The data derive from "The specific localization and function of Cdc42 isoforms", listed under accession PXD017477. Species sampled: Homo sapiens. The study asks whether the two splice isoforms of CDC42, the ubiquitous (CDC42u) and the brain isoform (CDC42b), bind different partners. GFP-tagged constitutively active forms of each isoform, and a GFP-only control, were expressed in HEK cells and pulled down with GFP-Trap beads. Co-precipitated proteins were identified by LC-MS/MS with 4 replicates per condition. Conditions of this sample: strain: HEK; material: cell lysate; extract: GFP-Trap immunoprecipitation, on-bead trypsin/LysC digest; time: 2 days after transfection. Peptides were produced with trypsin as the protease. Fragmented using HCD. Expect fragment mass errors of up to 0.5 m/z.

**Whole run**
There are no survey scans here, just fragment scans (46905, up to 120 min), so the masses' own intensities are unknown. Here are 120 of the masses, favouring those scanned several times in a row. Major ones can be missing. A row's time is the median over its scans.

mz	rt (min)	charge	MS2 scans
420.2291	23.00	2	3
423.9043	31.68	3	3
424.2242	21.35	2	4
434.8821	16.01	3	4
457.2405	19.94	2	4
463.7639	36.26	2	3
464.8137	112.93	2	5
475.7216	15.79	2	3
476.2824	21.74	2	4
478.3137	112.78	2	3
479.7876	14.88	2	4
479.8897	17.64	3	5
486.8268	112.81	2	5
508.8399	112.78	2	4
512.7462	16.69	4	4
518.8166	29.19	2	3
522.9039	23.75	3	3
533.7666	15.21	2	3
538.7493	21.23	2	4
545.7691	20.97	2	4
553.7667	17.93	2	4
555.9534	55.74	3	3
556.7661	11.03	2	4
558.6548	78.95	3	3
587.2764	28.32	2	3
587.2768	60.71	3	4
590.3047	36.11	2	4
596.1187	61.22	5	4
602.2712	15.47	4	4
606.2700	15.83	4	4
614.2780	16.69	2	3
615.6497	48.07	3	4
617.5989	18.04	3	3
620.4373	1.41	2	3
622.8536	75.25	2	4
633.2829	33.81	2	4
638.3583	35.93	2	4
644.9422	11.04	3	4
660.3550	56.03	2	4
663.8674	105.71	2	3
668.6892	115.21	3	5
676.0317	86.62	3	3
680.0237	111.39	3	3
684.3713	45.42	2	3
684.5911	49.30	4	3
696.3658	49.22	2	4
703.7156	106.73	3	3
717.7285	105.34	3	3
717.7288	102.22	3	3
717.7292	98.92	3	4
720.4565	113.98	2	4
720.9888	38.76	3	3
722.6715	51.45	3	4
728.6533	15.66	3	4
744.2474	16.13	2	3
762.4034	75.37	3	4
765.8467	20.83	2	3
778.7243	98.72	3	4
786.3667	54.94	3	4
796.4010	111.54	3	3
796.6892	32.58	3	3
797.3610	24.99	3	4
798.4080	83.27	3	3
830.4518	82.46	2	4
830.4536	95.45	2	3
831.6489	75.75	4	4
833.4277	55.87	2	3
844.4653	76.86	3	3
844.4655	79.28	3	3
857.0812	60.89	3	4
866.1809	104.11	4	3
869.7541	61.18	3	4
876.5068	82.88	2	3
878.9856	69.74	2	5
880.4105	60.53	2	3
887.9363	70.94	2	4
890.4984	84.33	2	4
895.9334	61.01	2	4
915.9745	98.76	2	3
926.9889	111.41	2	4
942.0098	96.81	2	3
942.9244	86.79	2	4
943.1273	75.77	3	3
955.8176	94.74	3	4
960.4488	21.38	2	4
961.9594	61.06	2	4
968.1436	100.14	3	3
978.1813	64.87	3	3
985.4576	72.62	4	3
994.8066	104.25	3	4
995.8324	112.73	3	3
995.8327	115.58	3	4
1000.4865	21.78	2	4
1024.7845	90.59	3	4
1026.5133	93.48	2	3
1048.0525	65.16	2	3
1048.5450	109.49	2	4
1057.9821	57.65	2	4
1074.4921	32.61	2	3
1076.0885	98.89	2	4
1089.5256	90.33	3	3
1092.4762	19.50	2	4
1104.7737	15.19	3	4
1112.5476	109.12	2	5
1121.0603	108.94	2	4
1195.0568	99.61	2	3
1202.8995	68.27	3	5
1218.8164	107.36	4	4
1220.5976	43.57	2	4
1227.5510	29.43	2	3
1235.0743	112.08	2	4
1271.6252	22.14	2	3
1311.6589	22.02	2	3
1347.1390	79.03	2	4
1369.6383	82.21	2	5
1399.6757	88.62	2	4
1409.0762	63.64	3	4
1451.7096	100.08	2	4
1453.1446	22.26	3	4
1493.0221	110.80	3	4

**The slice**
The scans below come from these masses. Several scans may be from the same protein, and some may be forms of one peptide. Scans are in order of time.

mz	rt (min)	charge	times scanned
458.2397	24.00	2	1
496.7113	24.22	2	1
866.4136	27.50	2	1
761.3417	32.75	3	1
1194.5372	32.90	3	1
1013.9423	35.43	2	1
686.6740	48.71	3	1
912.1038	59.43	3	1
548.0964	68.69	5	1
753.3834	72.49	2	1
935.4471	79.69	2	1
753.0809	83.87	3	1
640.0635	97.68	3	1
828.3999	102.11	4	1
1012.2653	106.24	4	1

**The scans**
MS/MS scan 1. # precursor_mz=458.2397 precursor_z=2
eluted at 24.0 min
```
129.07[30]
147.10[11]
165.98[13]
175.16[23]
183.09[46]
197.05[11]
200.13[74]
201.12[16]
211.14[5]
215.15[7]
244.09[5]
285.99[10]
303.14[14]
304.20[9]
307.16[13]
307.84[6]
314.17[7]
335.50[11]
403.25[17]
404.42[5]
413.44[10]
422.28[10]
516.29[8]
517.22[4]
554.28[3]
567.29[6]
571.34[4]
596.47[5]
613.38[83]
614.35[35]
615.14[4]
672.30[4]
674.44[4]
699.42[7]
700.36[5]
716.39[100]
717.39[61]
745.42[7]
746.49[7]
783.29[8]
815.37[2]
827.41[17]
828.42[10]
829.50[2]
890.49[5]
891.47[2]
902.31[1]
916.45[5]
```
Proposed peptide: AQCPIVER
Estimated confidence: highly likely
Protein: Small ribosomal subunit protein uS7 (RPS5, P46782)
Fragment assignments:
y1 +R: 175.16
y2 +E: 304.20
y3 +V: 403.25
y4 +I: 516.29
y5 +P: 613.38
y5^2+: 307.16
y6 +C: 716.39
b2 +AQ: 200.13
b3 +C: 303.14
y6-17: 699.42
y7-17: 827.41
b2-17: 183.09
b3-17: 285.99
y3 13C: 404.42
y5 13C: 614.35
y6 13C: 717.39
y7-17 13C: 828.42

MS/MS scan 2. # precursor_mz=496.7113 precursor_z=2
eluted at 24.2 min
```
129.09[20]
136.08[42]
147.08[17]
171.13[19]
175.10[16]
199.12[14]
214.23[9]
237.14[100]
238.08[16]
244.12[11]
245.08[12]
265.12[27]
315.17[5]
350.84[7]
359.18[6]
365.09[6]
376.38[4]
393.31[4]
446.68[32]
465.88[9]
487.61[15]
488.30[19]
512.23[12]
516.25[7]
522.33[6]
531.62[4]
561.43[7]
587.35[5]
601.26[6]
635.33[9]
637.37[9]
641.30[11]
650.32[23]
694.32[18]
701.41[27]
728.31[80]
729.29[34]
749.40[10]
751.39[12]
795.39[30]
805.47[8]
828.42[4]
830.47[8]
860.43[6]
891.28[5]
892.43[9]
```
Proposed peptide: TYSEFCSR
Estimated confidence: highly likely
Protein: Rho guanine nucleotide exchange factor 2 (ARHGEF2, Q92974)
Fragment assignments:
y1 +R: 175.10
y3 +CS: 365.09
y4 +F: 512.23
y5 +E: 641.30
y6 +S: 728.31
y7 +Y: 891.28
y7^2+: 446.68
b2 +TY: 265.12
y2-18: 244.12
y2-17: 245.08
a2: 237.14
prec-18^2+: 487.61
imm. Y: 136.08
y6 13C: 729.29

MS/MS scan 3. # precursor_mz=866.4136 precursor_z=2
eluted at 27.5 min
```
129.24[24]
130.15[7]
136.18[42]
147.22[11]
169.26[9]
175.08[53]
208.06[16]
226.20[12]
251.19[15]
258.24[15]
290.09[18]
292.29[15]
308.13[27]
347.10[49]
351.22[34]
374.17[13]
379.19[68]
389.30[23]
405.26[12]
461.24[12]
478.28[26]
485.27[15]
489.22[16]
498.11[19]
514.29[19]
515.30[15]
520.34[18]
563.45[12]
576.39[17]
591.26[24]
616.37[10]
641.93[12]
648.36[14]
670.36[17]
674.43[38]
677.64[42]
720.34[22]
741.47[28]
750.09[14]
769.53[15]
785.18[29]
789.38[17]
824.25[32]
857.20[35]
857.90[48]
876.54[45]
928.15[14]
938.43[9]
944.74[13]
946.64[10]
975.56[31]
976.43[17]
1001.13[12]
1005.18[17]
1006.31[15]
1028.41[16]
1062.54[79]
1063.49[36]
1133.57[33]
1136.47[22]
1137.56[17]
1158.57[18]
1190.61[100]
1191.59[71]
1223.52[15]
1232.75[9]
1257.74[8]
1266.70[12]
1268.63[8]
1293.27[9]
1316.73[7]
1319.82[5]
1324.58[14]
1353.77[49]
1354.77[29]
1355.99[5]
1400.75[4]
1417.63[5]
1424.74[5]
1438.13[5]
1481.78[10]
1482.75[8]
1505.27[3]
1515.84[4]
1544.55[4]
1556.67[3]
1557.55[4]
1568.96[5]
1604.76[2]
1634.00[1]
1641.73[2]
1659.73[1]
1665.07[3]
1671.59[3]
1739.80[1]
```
Proposed peptide: YSGAYGASVSDEELKR
Estimated confidence: almost certain
Protein: MICOS complex subunit MIC19 (CHCHD3, Q9NX63)
Fragment assignments:
y1 +R: 175.08
y5: 674.43
y6 +D: 789.38
y7 +S: 876.54
y8 +V: 975.56
y9 +S: 1062.54
y10 +A: 1133.57
y11 +G: 1190.61
y12 +Y: 1353.77
y12^2+: 677.64
y13 +A: 1424.74
y14 +G: 1481.78
y14^2+: 741.47
y15 +S: 1568.96
y15^2+: 785.18
b2 +YS: 251.19
b3 +G: 308.13
b4 +A: 379.19
b7 +YGA: 670.36
b13: 1316.73
b3-18: 290.09
a4: 351.22
a5: 514.29
prec-18^2+: 857.90
y8 13C: 976.43
y9 13C: 1063.49
y11 13C: 1191.59
y12 13C: 1354.77
y14 13C: 1482.75

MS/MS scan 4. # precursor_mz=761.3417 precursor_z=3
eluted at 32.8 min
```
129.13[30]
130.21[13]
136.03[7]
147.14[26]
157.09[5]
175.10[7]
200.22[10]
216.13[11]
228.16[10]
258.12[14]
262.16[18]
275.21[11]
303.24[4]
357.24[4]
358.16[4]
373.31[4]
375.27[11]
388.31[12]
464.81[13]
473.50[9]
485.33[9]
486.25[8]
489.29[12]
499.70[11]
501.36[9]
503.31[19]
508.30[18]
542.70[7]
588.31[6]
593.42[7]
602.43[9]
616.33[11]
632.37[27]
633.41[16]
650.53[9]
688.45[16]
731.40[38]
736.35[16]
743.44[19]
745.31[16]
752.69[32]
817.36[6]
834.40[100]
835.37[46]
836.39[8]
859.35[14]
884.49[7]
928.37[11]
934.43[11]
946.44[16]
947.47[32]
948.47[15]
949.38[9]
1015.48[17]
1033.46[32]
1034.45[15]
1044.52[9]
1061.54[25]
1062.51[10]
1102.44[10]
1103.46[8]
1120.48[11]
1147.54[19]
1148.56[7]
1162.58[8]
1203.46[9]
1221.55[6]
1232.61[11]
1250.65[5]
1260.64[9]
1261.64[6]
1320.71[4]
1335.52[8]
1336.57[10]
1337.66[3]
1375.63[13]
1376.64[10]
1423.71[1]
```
Proposed peptide: KENEDENSSSTNLCVEDLQK
Estimated confidence: highly likely
Protein: Lymphoid-specific helicase (HELLS, Q9NRZ9)
Fragment assignments:
y1 +K: 147.14
y2 +Q: 275.21
y3 +L: 388.31
y4 +D: 503.31
y5 +E: 632.37
y6 +V: 731.40
y7 +C: 834.40
y8 +L: 947.47
y9 +N: 1061.54
y10 +T: 1162.58
y12 +SS: 1336.57
y13 +S: 1423.71
b2 +KE: 258.12
b4 +NE: 501.36
b6 +DE: 745.31
b6^2+: 373.31
b7 +N: 859.35
b8 +S: 946.44
b9 +S: 1033.46
b10 +S: 1120.48
b11 +T: 1221.55
b12 +N: 1335.52
y1-18: 129.13
y4-18: 485.33
y9-17: 1044.52
y11-17: 1232.61
b8-18: 928.37
b9-18: 1015.48
b10-18: 1102.44
b11-18: 1203.46
b11-18^2+: 602.43
a5: 588.31
b5 or y11-18^2+: 616.33
y7 13C: 835.37
y8 13C: 948.47
b9 13C: 1034.45
y9 13C: 1062.51
y12 13C: 1337.66

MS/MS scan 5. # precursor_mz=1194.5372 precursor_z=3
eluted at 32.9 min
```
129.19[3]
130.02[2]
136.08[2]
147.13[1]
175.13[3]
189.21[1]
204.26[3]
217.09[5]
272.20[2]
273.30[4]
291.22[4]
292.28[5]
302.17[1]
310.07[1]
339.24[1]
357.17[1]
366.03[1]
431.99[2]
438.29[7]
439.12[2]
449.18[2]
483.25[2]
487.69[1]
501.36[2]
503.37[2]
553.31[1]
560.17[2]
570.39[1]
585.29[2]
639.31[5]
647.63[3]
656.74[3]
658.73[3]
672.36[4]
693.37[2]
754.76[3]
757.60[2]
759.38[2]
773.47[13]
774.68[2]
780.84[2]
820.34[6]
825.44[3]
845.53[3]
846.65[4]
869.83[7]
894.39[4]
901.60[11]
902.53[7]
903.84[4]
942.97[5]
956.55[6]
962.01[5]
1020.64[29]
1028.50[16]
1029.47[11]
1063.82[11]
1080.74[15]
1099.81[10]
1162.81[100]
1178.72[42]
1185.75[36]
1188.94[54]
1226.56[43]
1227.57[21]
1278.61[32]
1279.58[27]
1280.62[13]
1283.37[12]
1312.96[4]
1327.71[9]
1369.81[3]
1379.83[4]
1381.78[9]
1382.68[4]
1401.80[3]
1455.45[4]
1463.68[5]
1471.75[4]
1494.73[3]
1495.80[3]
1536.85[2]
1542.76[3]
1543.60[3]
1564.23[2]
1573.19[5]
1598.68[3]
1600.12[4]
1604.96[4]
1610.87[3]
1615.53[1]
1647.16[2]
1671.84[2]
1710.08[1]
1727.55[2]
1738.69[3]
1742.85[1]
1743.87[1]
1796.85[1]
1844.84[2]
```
Proposed peptide: SEESSHYSTEKESEKTAESQTPTPSATSFFSGK
Estimated confidence: almost certain
Protein: Double-stranded RNA-specific adenosine deaminase (ADAR, P55265)
Fragment assignments:
y1 +K: 147.13
y2 +G: 204.26
y3 +S: 291.22
y4 +F: 438.29
y5 +F: 585.29
y6 +S: 672.36
y7 +T: 773.47
y10 +PSA: 1028.50
y12 +PT: 1226.56
y13 +T: 1327.71
y15 +SQ: 1542.76
y16 +E: 1671.84
y17 +A: 1742.85
y26^2+: 1381.78
b2 +SE: 217.09
b7: 820.34
b15: 1738.69
b15^2+: 869.83
b18^2+ +TAE: 1020.64
b19^2+ +S: 1063.82
b21^2+ +QT: 1178.72
b25^2+: 1369.81
y1-18: 129.19
y24-18^2+: 1278.61
b6-18: 639.31
prec-18^3+: 1188.94
imm. Y: 136.08
y4 13C: 439.12
y10 13C: 1029.47
y12 13C: 1227.57
y15 13C: 1543.60
y17 13C: 1743.87

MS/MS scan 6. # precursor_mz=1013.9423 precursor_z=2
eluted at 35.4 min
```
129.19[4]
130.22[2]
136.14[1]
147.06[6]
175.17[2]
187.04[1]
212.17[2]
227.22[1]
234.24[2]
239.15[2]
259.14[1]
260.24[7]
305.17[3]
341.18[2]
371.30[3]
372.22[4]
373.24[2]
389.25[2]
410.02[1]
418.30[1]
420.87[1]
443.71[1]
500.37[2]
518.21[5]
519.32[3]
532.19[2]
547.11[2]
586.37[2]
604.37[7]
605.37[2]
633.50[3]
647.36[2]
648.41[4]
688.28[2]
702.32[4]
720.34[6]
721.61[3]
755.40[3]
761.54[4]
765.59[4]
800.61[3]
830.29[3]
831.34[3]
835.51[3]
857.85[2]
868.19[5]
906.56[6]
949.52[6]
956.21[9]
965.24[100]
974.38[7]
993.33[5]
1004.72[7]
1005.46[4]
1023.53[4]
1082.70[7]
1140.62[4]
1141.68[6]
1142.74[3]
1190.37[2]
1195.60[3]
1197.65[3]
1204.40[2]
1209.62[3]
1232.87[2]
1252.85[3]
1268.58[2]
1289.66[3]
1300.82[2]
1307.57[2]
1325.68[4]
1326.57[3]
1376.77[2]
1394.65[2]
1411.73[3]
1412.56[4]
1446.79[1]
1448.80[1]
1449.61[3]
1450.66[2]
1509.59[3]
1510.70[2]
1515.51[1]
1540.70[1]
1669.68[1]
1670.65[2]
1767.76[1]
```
Proposed peptide: SQRYS(+79.97)GAYGASVSDEELK
Estimated confidence: more likely than not
Could also be: S(+79.97)QRYSGAYGASVSDEELK, less likely
Protein: MICOS complex subunit MIC19 (CHCHD3, Q9NX63)
Fragment assignments for the first candidate:
y1 +K: 147.06
y2 +L: 260.24
y3 +E: 389.25
y6 +SDE: 720.34
y11: 1197.65
y13 +GA: 1325.68
b7: 830.29
b8 +Y: 993.33
b12: 1307.57
b14 +SD: 1509.59
b16 +EE: 1767.76
y1-18: 129.19
y3-18: 371.30
y4-18: 500.37
b5-98: 604.37
b10-98: 1023.53
b12-98: 1209.62
b12-18: 1289.66
b14-98: 1411.73
b15-98: 1540.70
b16-98: 1669.68
b16-98^2+: 835.51
prec-98^2+: 965.24
imm. Y: 136.14
y13 13C: 1326.57
b14 13C: 1510.70

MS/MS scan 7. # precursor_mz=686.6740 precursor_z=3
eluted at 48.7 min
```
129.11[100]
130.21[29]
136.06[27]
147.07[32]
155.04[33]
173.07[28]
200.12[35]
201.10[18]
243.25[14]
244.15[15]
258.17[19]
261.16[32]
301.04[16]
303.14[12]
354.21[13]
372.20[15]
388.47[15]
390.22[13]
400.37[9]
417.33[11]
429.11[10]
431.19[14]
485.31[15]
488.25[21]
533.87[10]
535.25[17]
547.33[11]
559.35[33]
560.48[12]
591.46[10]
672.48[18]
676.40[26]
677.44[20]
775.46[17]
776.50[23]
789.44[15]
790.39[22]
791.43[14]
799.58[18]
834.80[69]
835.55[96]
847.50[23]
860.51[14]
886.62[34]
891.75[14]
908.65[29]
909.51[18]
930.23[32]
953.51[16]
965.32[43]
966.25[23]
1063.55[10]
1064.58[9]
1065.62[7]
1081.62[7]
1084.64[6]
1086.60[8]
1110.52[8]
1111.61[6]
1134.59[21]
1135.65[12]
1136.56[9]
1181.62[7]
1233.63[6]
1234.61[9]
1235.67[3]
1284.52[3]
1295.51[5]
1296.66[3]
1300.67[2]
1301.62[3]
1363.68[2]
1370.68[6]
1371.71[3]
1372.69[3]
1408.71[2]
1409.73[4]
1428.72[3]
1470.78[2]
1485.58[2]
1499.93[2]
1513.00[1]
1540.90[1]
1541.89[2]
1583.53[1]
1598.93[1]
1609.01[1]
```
Proposed peptide: AGASCPSGGHVADIYLANINK
Estimated confidence: highly likely
Protein: SLIT-ROBO Rho GTPase-activating protein 2 (SRGAP2, O75044)
Fragment assignments:
y1 +K: 147.07
y2 +N: 261.16
y4 +NI: 488.25
y5 +A: 559.35
y6 +L: 672.48
y7 +Y: 835.55
y9 +DI: 1063.55
y10 +A: 1134.59
y11 +V: 1233.63
y12 +H: 1370.68
y16^2+: 834.80
y17^2+ +C: 886.62
y17^3+: 591.46
y18^2+ +S: 930.23
y19^2+ +A: 965.32
b2 +AG: 129.11
b3 +A: 200.12
b5 +SC: 390.22
b13: 1110.52
y2-18: 243.25
y13-18: 1409.73
b5-18: 372.20
y2-17 or b6^2+: 244.15
imm. Y: 136.06
y5 13C: 560.48
b13 13C: 1111.61
y10 13C: 1135.65
y12 13C: 1371.71

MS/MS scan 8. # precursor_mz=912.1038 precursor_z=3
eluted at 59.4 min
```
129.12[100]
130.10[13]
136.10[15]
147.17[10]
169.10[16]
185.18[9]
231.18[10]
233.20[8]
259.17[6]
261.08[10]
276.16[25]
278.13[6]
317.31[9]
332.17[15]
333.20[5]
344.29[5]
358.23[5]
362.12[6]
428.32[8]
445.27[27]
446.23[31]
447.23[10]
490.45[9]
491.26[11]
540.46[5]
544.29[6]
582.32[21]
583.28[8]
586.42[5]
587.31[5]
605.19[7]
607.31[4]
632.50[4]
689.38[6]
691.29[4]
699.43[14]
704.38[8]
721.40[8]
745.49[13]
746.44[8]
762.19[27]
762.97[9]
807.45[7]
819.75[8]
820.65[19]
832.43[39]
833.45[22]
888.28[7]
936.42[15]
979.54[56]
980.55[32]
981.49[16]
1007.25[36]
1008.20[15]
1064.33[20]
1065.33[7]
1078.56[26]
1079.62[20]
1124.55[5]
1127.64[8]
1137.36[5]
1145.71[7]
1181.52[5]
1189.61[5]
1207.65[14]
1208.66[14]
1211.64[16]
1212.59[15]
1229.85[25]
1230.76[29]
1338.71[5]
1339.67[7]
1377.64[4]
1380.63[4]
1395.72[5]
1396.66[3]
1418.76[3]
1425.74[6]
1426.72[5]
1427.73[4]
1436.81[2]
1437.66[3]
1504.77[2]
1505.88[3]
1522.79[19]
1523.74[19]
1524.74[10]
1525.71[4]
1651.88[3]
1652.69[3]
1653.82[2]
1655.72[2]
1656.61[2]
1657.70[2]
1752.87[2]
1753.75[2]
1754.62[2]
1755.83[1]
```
Proposed peptide: FKPAYNPYTEPSMEVFSYHQGLK as its M+1 isotope
Estimated confidence: more likely than not
Could also be: FKPAYNPYTEPSMEVFSYHQ(+0.98)GLK, less likely
Protein: Phenylalanine--tRNA ligase alpha subunit (FARSA, Q9Y285)
Fragment assignments for the first candidate:
y1 +K: 147.17
y3 +GL: 317.31
y4 +Q: 445.27
y5 +H: 582.32
y6 +Y: 745.49
y7 +S: 832.43
y8 +F: 979.54
y8^2+: 490.45
y9 +V: 1078.56
y10 +E: 1207.65
y11 +M: 1338.71
y12 +S: 1425.74
y13 +P: 1522.79
y13^2+: 762.19
y14 +E: 1651.88
y15 +T: 1752.87
y17^2+ +PY: 1007.25
y18^2+ +N: 1064.33
y19^2+ +Y: 1145.71
y20^2+ +A: 1181.52
y21^2+ +P: 1229.85
b2 +FK: 276.16
b5 +PAY: 607.31
b6 +N: 721.40
b8^2+ +PY: 491.26
b10 +TE: 1211.64
b12 +PS: 1395.72
b14 +ME: 1655.72
y1-18: 129.12
y4-17: 428.32
y10-18: 1189.61
y13-18: 1504.77
b2-17: 259.17
b12-18: 1377.64
b12-18^2+: 689.38
b6-17 or y12-18^2+: 704.38
imm. Y: 136.10
y5 13C: 583.28
y6 13C: 746.44
y7 13C: 833.45
y8 13C: 980.55
y9 13C: 1079.62
b10 13C: 1212.59
b12 13C: 1396.66
y12 13C: 1426.72
y13 13C: 1523.74
y14 13C: 1652.69
b14 13C: 1656.61
y15 13C: 1753.75

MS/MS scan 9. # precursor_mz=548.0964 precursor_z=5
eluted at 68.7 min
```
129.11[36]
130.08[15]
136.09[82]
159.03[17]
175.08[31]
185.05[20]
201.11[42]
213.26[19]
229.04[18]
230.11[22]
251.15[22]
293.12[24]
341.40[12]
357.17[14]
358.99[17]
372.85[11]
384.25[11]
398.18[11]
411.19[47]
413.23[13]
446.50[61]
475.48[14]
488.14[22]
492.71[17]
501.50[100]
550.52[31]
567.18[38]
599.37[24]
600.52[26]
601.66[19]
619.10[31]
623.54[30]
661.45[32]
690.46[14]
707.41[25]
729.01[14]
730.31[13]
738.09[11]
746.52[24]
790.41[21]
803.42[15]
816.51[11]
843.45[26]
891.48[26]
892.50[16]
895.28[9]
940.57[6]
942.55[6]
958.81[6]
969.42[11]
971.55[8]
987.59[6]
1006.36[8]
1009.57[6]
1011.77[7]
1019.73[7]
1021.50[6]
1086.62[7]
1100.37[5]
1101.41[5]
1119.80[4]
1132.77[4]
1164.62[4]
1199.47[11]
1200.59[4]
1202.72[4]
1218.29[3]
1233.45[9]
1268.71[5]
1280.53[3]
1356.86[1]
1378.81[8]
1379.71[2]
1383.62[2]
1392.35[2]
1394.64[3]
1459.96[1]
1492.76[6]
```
Proposed peptide: KEVMKQQDVIYELIQTELHHVR
Estimated confidence: almost certain
Protein: Rho guanine nucleotide exchange factor 2 (ARHGEF2, Q92974)
Fragment assignments:
y1 +R: 175.08
y3 +HV: 411.19
y5 +LH: 661.45
y6 +E: 790.41
y7 +T: 891.48
y7^2+: 446.50
y9 +IQ: 1132.77
y10^2+ +L: 623.54
b3 +KEV: 357.17
b4 +M: 488.14
b6^2+ +KQ: 372.85
b8 +QD: 987.59
b9 +V: 1086.62
b10 +I: 1199.47
b10^2+: 600.52
b12^2+ +YE: 746.52
b5-17: 599.37
b8-18: 969.42
a2: 230.11
imm. Y: 136.09
y7 13C: 892.50
b10 13C: 1200.59

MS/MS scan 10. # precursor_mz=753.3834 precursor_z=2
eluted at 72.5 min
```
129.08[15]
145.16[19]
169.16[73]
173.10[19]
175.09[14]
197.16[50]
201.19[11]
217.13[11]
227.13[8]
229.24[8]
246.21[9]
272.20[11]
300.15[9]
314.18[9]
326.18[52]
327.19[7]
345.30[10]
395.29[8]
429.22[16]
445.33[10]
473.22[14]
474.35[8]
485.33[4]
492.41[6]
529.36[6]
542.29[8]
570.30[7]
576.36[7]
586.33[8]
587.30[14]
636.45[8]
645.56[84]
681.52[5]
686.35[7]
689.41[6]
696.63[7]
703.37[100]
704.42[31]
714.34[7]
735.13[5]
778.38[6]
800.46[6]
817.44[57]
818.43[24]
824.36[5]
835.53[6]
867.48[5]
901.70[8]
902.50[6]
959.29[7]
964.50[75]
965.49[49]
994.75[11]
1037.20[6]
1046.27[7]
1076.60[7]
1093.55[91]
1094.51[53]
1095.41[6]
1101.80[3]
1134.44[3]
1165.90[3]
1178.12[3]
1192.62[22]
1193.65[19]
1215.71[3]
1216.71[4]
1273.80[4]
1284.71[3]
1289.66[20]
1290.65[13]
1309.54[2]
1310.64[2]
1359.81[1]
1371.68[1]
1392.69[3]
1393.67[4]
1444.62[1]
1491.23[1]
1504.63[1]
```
Proposed peptide: ICPVEFNPNFVAR
Estimated confidence: highly likely
Protein: Multifunctional methyltransferase subunit TRM112-like protein (TRMT112, Q9UI30)
Fragment assignments:
y1 +R: 175.09
y2 +A: 246.21
y3 +V: 345.30
y4 +F: 492.41
y6 +PN: 703.37
y7 +N: 817.44
y8 +F: 964.50
y9 +E: 1093.55
y10 +V: 1192.62
y11 +P: 1289.66
y11^2+: 645.56
y12 +C: 1392.69
b2 +IC: 217.13
b3 +P: 314.18
b5 +VE: 542.29
b6 +F: 689.41
y6-17: 686.35
y7-17: 800.46
y9-17: 1076.60
y11-18^2+: 636.45
b4-18: 395.29
y6 13C: 704.42
y7 13C: 818.43
y8 13C: 965.49
y9 13C: 1094.51
y10 13C: 1193.65
y11 13C: 1290.65

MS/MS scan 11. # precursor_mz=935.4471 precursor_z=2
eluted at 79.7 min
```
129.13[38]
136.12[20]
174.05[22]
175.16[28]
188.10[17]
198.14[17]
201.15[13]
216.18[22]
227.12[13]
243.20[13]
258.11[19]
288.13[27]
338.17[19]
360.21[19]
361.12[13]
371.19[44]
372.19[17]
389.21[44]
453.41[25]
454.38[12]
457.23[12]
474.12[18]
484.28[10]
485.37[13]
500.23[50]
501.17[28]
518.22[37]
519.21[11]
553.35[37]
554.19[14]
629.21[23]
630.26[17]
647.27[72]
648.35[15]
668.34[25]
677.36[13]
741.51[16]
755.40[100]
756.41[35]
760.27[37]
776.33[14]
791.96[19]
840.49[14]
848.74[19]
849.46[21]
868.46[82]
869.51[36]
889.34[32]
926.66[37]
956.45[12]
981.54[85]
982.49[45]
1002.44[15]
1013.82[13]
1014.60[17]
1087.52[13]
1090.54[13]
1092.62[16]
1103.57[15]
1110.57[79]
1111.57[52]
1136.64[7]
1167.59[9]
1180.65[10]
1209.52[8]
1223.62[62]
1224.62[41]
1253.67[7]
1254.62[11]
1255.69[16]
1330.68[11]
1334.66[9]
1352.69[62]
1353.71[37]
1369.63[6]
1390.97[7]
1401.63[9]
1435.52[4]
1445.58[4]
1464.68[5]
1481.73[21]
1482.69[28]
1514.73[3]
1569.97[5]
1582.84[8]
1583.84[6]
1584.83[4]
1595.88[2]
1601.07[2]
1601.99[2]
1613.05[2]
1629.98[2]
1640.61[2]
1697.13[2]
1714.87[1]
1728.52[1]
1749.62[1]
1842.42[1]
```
Proposed peptide: (+42.01)-MNTEELELLSDSKYR
Estimated confidence: almost certain
Protein: Protein DOP1A (DOP1A, Q5JWR5)
Fragment assignments:
y1 +R: 175.16
y2 +Y: 338.17
y4 +SK: 553.35
y5 +D: 668.34
y6 +S: 755.40
y7 +L: 868.46
y8 +L: 981.54
y9 +E: 1110.57
y10 +L: 1223.62
y11 +E: 1352.69
y11^2+: 677.36
y12 +E: 1481.73
y12^2+: 741.51
y13 +T: 1582.84
y13^2+: 791.96
b1 +(+42.01)-M: 174.05
b2 +N: 288.13
b3 +T: 389.21
b4 +E: 518.22
b5 +E: 647.27
b6 +L: 760.27
b7 +E: 889.34
b8 +L: 1002.44
y9-18: 1092.62
y11-18: 1334.66
y12-17: 1464.68
b3-18: 371.19
b4-18: 500.23
b5-18: 629.21
b13-18: 1514.73
a9: 1087.52
prec-18^2+: 926.66
imm. Y: 136.12
b4 13C: 519.21
y4 13C: 554.19
b5 13C: 648.35
y6 13C: 756.41
y7 13C: 869.51
y8 13C: 982.49
y9 13C: 1111.57
y10 13C: 1224.62
y11 13C: 1353.71
y13 13C: 1583.84

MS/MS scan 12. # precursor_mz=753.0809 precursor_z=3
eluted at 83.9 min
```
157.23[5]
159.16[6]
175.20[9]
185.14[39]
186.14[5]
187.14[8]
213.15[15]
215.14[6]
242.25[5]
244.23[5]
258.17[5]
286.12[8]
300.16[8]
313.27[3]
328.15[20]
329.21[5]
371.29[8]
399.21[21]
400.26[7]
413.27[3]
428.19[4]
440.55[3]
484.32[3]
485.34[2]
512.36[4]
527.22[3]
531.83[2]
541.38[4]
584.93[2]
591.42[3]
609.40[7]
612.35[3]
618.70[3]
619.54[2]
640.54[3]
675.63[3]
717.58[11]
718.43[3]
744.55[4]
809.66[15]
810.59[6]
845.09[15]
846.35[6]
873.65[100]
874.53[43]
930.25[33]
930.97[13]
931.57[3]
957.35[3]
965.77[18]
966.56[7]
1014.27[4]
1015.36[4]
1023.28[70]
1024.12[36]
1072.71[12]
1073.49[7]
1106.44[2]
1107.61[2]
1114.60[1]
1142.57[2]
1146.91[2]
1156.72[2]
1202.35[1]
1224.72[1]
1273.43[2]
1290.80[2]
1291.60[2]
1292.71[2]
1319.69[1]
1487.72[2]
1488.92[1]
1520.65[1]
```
Proposed peptide: IVDAIGAIAGSSLEQTTWLRR
Estimated confidence: almost certain
Protein: Protein DOP1A (DOP1A, Q5JWR5)
Fragment assignments:
y1 +R: 175.20
y12^2+: 717.58
y14^2+ +IA: 809.66
y15^2+ +A: 845.09
y16^2+ +G: 873.65
y17^2+ +I: 930.25
y18^2+ +A: 965.77
y19^2+ +D: 1023.28
y20^2+ +V: 1072.71
b2 +IV: 213.15
b3 +D: 328.15
b4 +A: 399.21
b5 +I: 512.36
b13^2+: 584.93
y2-18: 313.27
a2: 185.14
a3: 300.16
a6: 541.38
imm. W: 159.16
b4 13C: 400.26

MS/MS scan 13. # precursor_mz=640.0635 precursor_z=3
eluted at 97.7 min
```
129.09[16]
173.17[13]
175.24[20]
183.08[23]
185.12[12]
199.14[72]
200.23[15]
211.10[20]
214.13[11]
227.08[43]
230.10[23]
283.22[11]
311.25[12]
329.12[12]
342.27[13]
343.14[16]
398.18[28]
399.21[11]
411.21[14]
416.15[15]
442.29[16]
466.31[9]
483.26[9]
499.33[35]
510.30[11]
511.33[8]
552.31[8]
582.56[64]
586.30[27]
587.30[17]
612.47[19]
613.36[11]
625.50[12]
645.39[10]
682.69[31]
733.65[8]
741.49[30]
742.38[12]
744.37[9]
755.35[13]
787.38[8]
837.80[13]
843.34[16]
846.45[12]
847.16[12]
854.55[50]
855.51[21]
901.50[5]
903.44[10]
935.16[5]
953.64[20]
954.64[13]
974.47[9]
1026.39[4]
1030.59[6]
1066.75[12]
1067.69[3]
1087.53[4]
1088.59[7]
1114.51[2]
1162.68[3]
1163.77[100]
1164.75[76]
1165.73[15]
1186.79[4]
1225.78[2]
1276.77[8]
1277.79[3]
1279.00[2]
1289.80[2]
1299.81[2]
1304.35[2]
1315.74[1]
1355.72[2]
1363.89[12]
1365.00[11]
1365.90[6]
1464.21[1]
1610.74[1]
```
Proposed peptide: ILDNVSLPLVLELPVKR
Estimated confidence: almost certain
Protein: Ubiquitin carboxyl-terminal hydrolase 38 (USP38, Q8NB14)
Fragment assignments:
y1 +R: 175.24
y4 +PVK: 499.33
y5 +L: 612.47
y6 +E: 741.49
y7 +L: 854.55
y8 +V: 953.64
y9 +L: 1066.75
y10 +P: 1163.77
y10^2+: 582.56
y11 +L: 1276.77
y12 +S: 1363.89
y12^2+: 682.69
y15^2+ +DNV: 846.45
y16^2+ +L: 903.44
b2 +IL: 227.08
b3 +D: 342.27
b7: 755.35
b9^2+ +PL: 483.26
b12-17: 1289.80
a2: 199.14
y6 13C: 742.38
y7 13C: 855.51
y8 13C: 954.64
y9 13C: 1067.69
y10 13C: 1164.75
y11 13C: 1277.79
y12 13C: 1365.00

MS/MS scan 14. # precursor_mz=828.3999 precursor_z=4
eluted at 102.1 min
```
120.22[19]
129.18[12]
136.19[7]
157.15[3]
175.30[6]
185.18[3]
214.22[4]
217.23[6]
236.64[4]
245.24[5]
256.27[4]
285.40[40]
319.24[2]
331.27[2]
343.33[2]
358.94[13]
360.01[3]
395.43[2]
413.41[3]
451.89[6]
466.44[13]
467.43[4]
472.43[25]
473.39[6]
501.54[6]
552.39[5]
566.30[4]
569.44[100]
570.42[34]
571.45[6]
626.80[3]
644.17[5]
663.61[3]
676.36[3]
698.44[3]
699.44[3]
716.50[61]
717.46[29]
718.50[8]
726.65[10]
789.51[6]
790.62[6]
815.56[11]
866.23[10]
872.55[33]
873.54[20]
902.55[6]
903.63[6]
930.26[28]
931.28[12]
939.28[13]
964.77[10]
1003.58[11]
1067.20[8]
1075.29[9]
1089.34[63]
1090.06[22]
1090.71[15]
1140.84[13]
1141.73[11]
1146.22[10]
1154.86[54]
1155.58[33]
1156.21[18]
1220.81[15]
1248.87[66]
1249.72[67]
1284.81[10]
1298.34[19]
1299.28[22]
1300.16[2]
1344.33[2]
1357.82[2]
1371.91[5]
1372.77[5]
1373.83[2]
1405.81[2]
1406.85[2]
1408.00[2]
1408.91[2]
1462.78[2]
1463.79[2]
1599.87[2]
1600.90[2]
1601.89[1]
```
Proposed peptide: none found

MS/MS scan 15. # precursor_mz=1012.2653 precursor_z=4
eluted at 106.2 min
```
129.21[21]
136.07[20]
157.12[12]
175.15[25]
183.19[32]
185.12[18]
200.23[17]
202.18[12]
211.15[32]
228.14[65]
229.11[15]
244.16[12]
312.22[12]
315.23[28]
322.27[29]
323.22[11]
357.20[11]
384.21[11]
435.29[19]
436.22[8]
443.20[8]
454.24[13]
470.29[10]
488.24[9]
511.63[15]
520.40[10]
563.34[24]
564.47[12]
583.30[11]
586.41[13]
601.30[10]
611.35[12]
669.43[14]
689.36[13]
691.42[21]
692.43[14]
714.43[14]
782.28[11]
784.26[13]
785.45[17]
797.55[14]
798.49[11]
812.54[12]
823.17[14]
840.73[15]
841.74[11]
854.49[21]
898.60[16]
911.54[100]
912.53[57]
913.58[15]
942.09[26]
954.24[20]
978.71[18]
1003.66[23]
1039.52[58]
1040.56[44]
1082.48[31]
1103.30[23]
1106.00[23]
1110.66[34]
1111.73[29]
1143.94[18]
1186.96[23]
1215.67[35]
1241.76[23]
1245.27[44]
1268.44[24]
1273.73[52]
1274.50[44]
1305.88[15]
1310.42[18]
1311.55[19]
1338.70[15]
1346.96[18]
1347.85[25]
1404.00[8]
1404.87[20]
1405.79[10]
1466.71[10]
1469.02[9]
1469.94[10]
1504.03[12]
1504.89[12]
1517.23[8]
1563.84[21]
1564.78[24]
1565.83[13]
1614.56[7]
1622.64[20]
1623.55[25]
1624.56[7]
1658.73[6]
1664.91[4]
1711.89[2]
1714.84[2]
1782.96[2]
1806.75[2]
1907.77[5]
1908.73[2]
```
Proposed peptide: LNSSSELAPITWKEFAN(+0.98)IHPFVPLDQAQGYQQLFR
Estimated confidence: about even
Could also be: LNSSSELAPITWKEFANIHPFVPLDQ(+0.98)AQGYQQLFR, less likely
Protein: Glycine dehydrogenase (decarboxylating), mitochondrial (GLDC, P23378), if the peptide is right
Fragment assignments for the first candidate:
y1 +R: 175.15
y2 +F: 322.27
y3 +L: 435.29
y4 +Q: 563.34
y5 +Q: 691.42
y6 +Y: 854.49
y7 +G: 911.54
y8 +Q: 1039.52
y8^2+: 520.40
y9 +A: 1110.66
y12 +LDQ: 1466.71
y13 +P: 1563.84
y16^2+ +PFV: 954.24
y22^2+: 1310.42
y24^3+ +WK: 978.71
y27^3+ +PIT: 1082.48
y28^2+ +A: 1658.73
y28^3+: 1106.00
y29^2+ +L: 1714.84
y29^3+: 1143.94
y30^3+ +E: 1186.96
y31^3+ +S: 1215.67
y33^3+ +SS: 1273.73
b2 +LN: 228.14
b3 +S: 315.23
b25^2+: 1404.87
b26^2+ +Q: 1469.02
y1-18: 157.12
b2-17: 211.15
b4-18: 384.21
b6-17: 601.30
b8-17: 785.45
a2: 200.23
imm. Y: 136.07
y3 13C: 436.22
y7 13C: 912.53
y8 13C: 1040.56
y9 13C: 1111.73
y13 13C: 1564.78

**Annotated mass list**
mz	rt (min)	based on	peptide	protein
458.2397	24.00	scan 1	AQCPIVER	RPS5
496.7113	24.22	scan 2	TYSEFCSR	ARHGEF2
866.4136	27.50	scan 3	YSGAYGASVSDEELKR	CHCHD3
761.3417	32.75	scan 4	KENEDENSSSTNLCVEDLQK	HELLS
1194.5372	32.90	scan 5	SEESSHYSTEKESEKTAESQTPTPSATSFFSGK	ADAR
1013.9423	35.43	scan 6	SQRYS(+79.97)GAYGASVSDEELK (site uncertain)	CHCHD3
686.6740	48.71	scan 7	AGASCPSGGHVADIYLANINK	SRGAP2
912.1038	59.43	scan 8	FKPAYNPYTEPSMEVFSYHQGLK as its M+1 isotope (uncertain)	FARSA
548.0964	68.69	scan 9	KEVMKQQDVIYELIQTELHHVR	ARHGEF2
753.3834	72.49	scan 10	ICPVEFNPNFVAR	TRMT112
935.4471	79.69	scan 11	(+42.01)-MNTEELELLSDSKYR	DOP1A
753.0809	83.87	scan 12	IVDAIGAIAGSSLEQTTWLRR	DOP1A
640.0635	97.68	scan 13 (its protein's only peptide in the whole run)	ILDNVSLPLVLELPVKR	USP38 (rests on one peptide)
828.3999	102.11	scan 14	unassigned	-
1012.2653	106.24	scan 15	LNSSSELAPITWKEFAN(+0.98)IHPFVPLDQAQGYQQLFR (uncertain)	GLDC, if the peptide is right

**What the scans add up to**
- Scans 2 and 9: 2 peptides of Rho guanine nucleotide exchange factor 2 (ARHGEF2, Q92974). These scans cover residues 231-252 and 337-344 of its 986 residues.
- Scans 3 and 6: 2 peptides of MICOS complex subunit MIC19 (CHCHD3, Q9NX63). These scans cover residues 46-64 of its 227 residues.
- Scans 11 and 12: 2 peptides of Protein DOP1A (DOP1A, Q5JWR5). These scans cover residues 1-15 and 1974-1994 of its 2465 residues.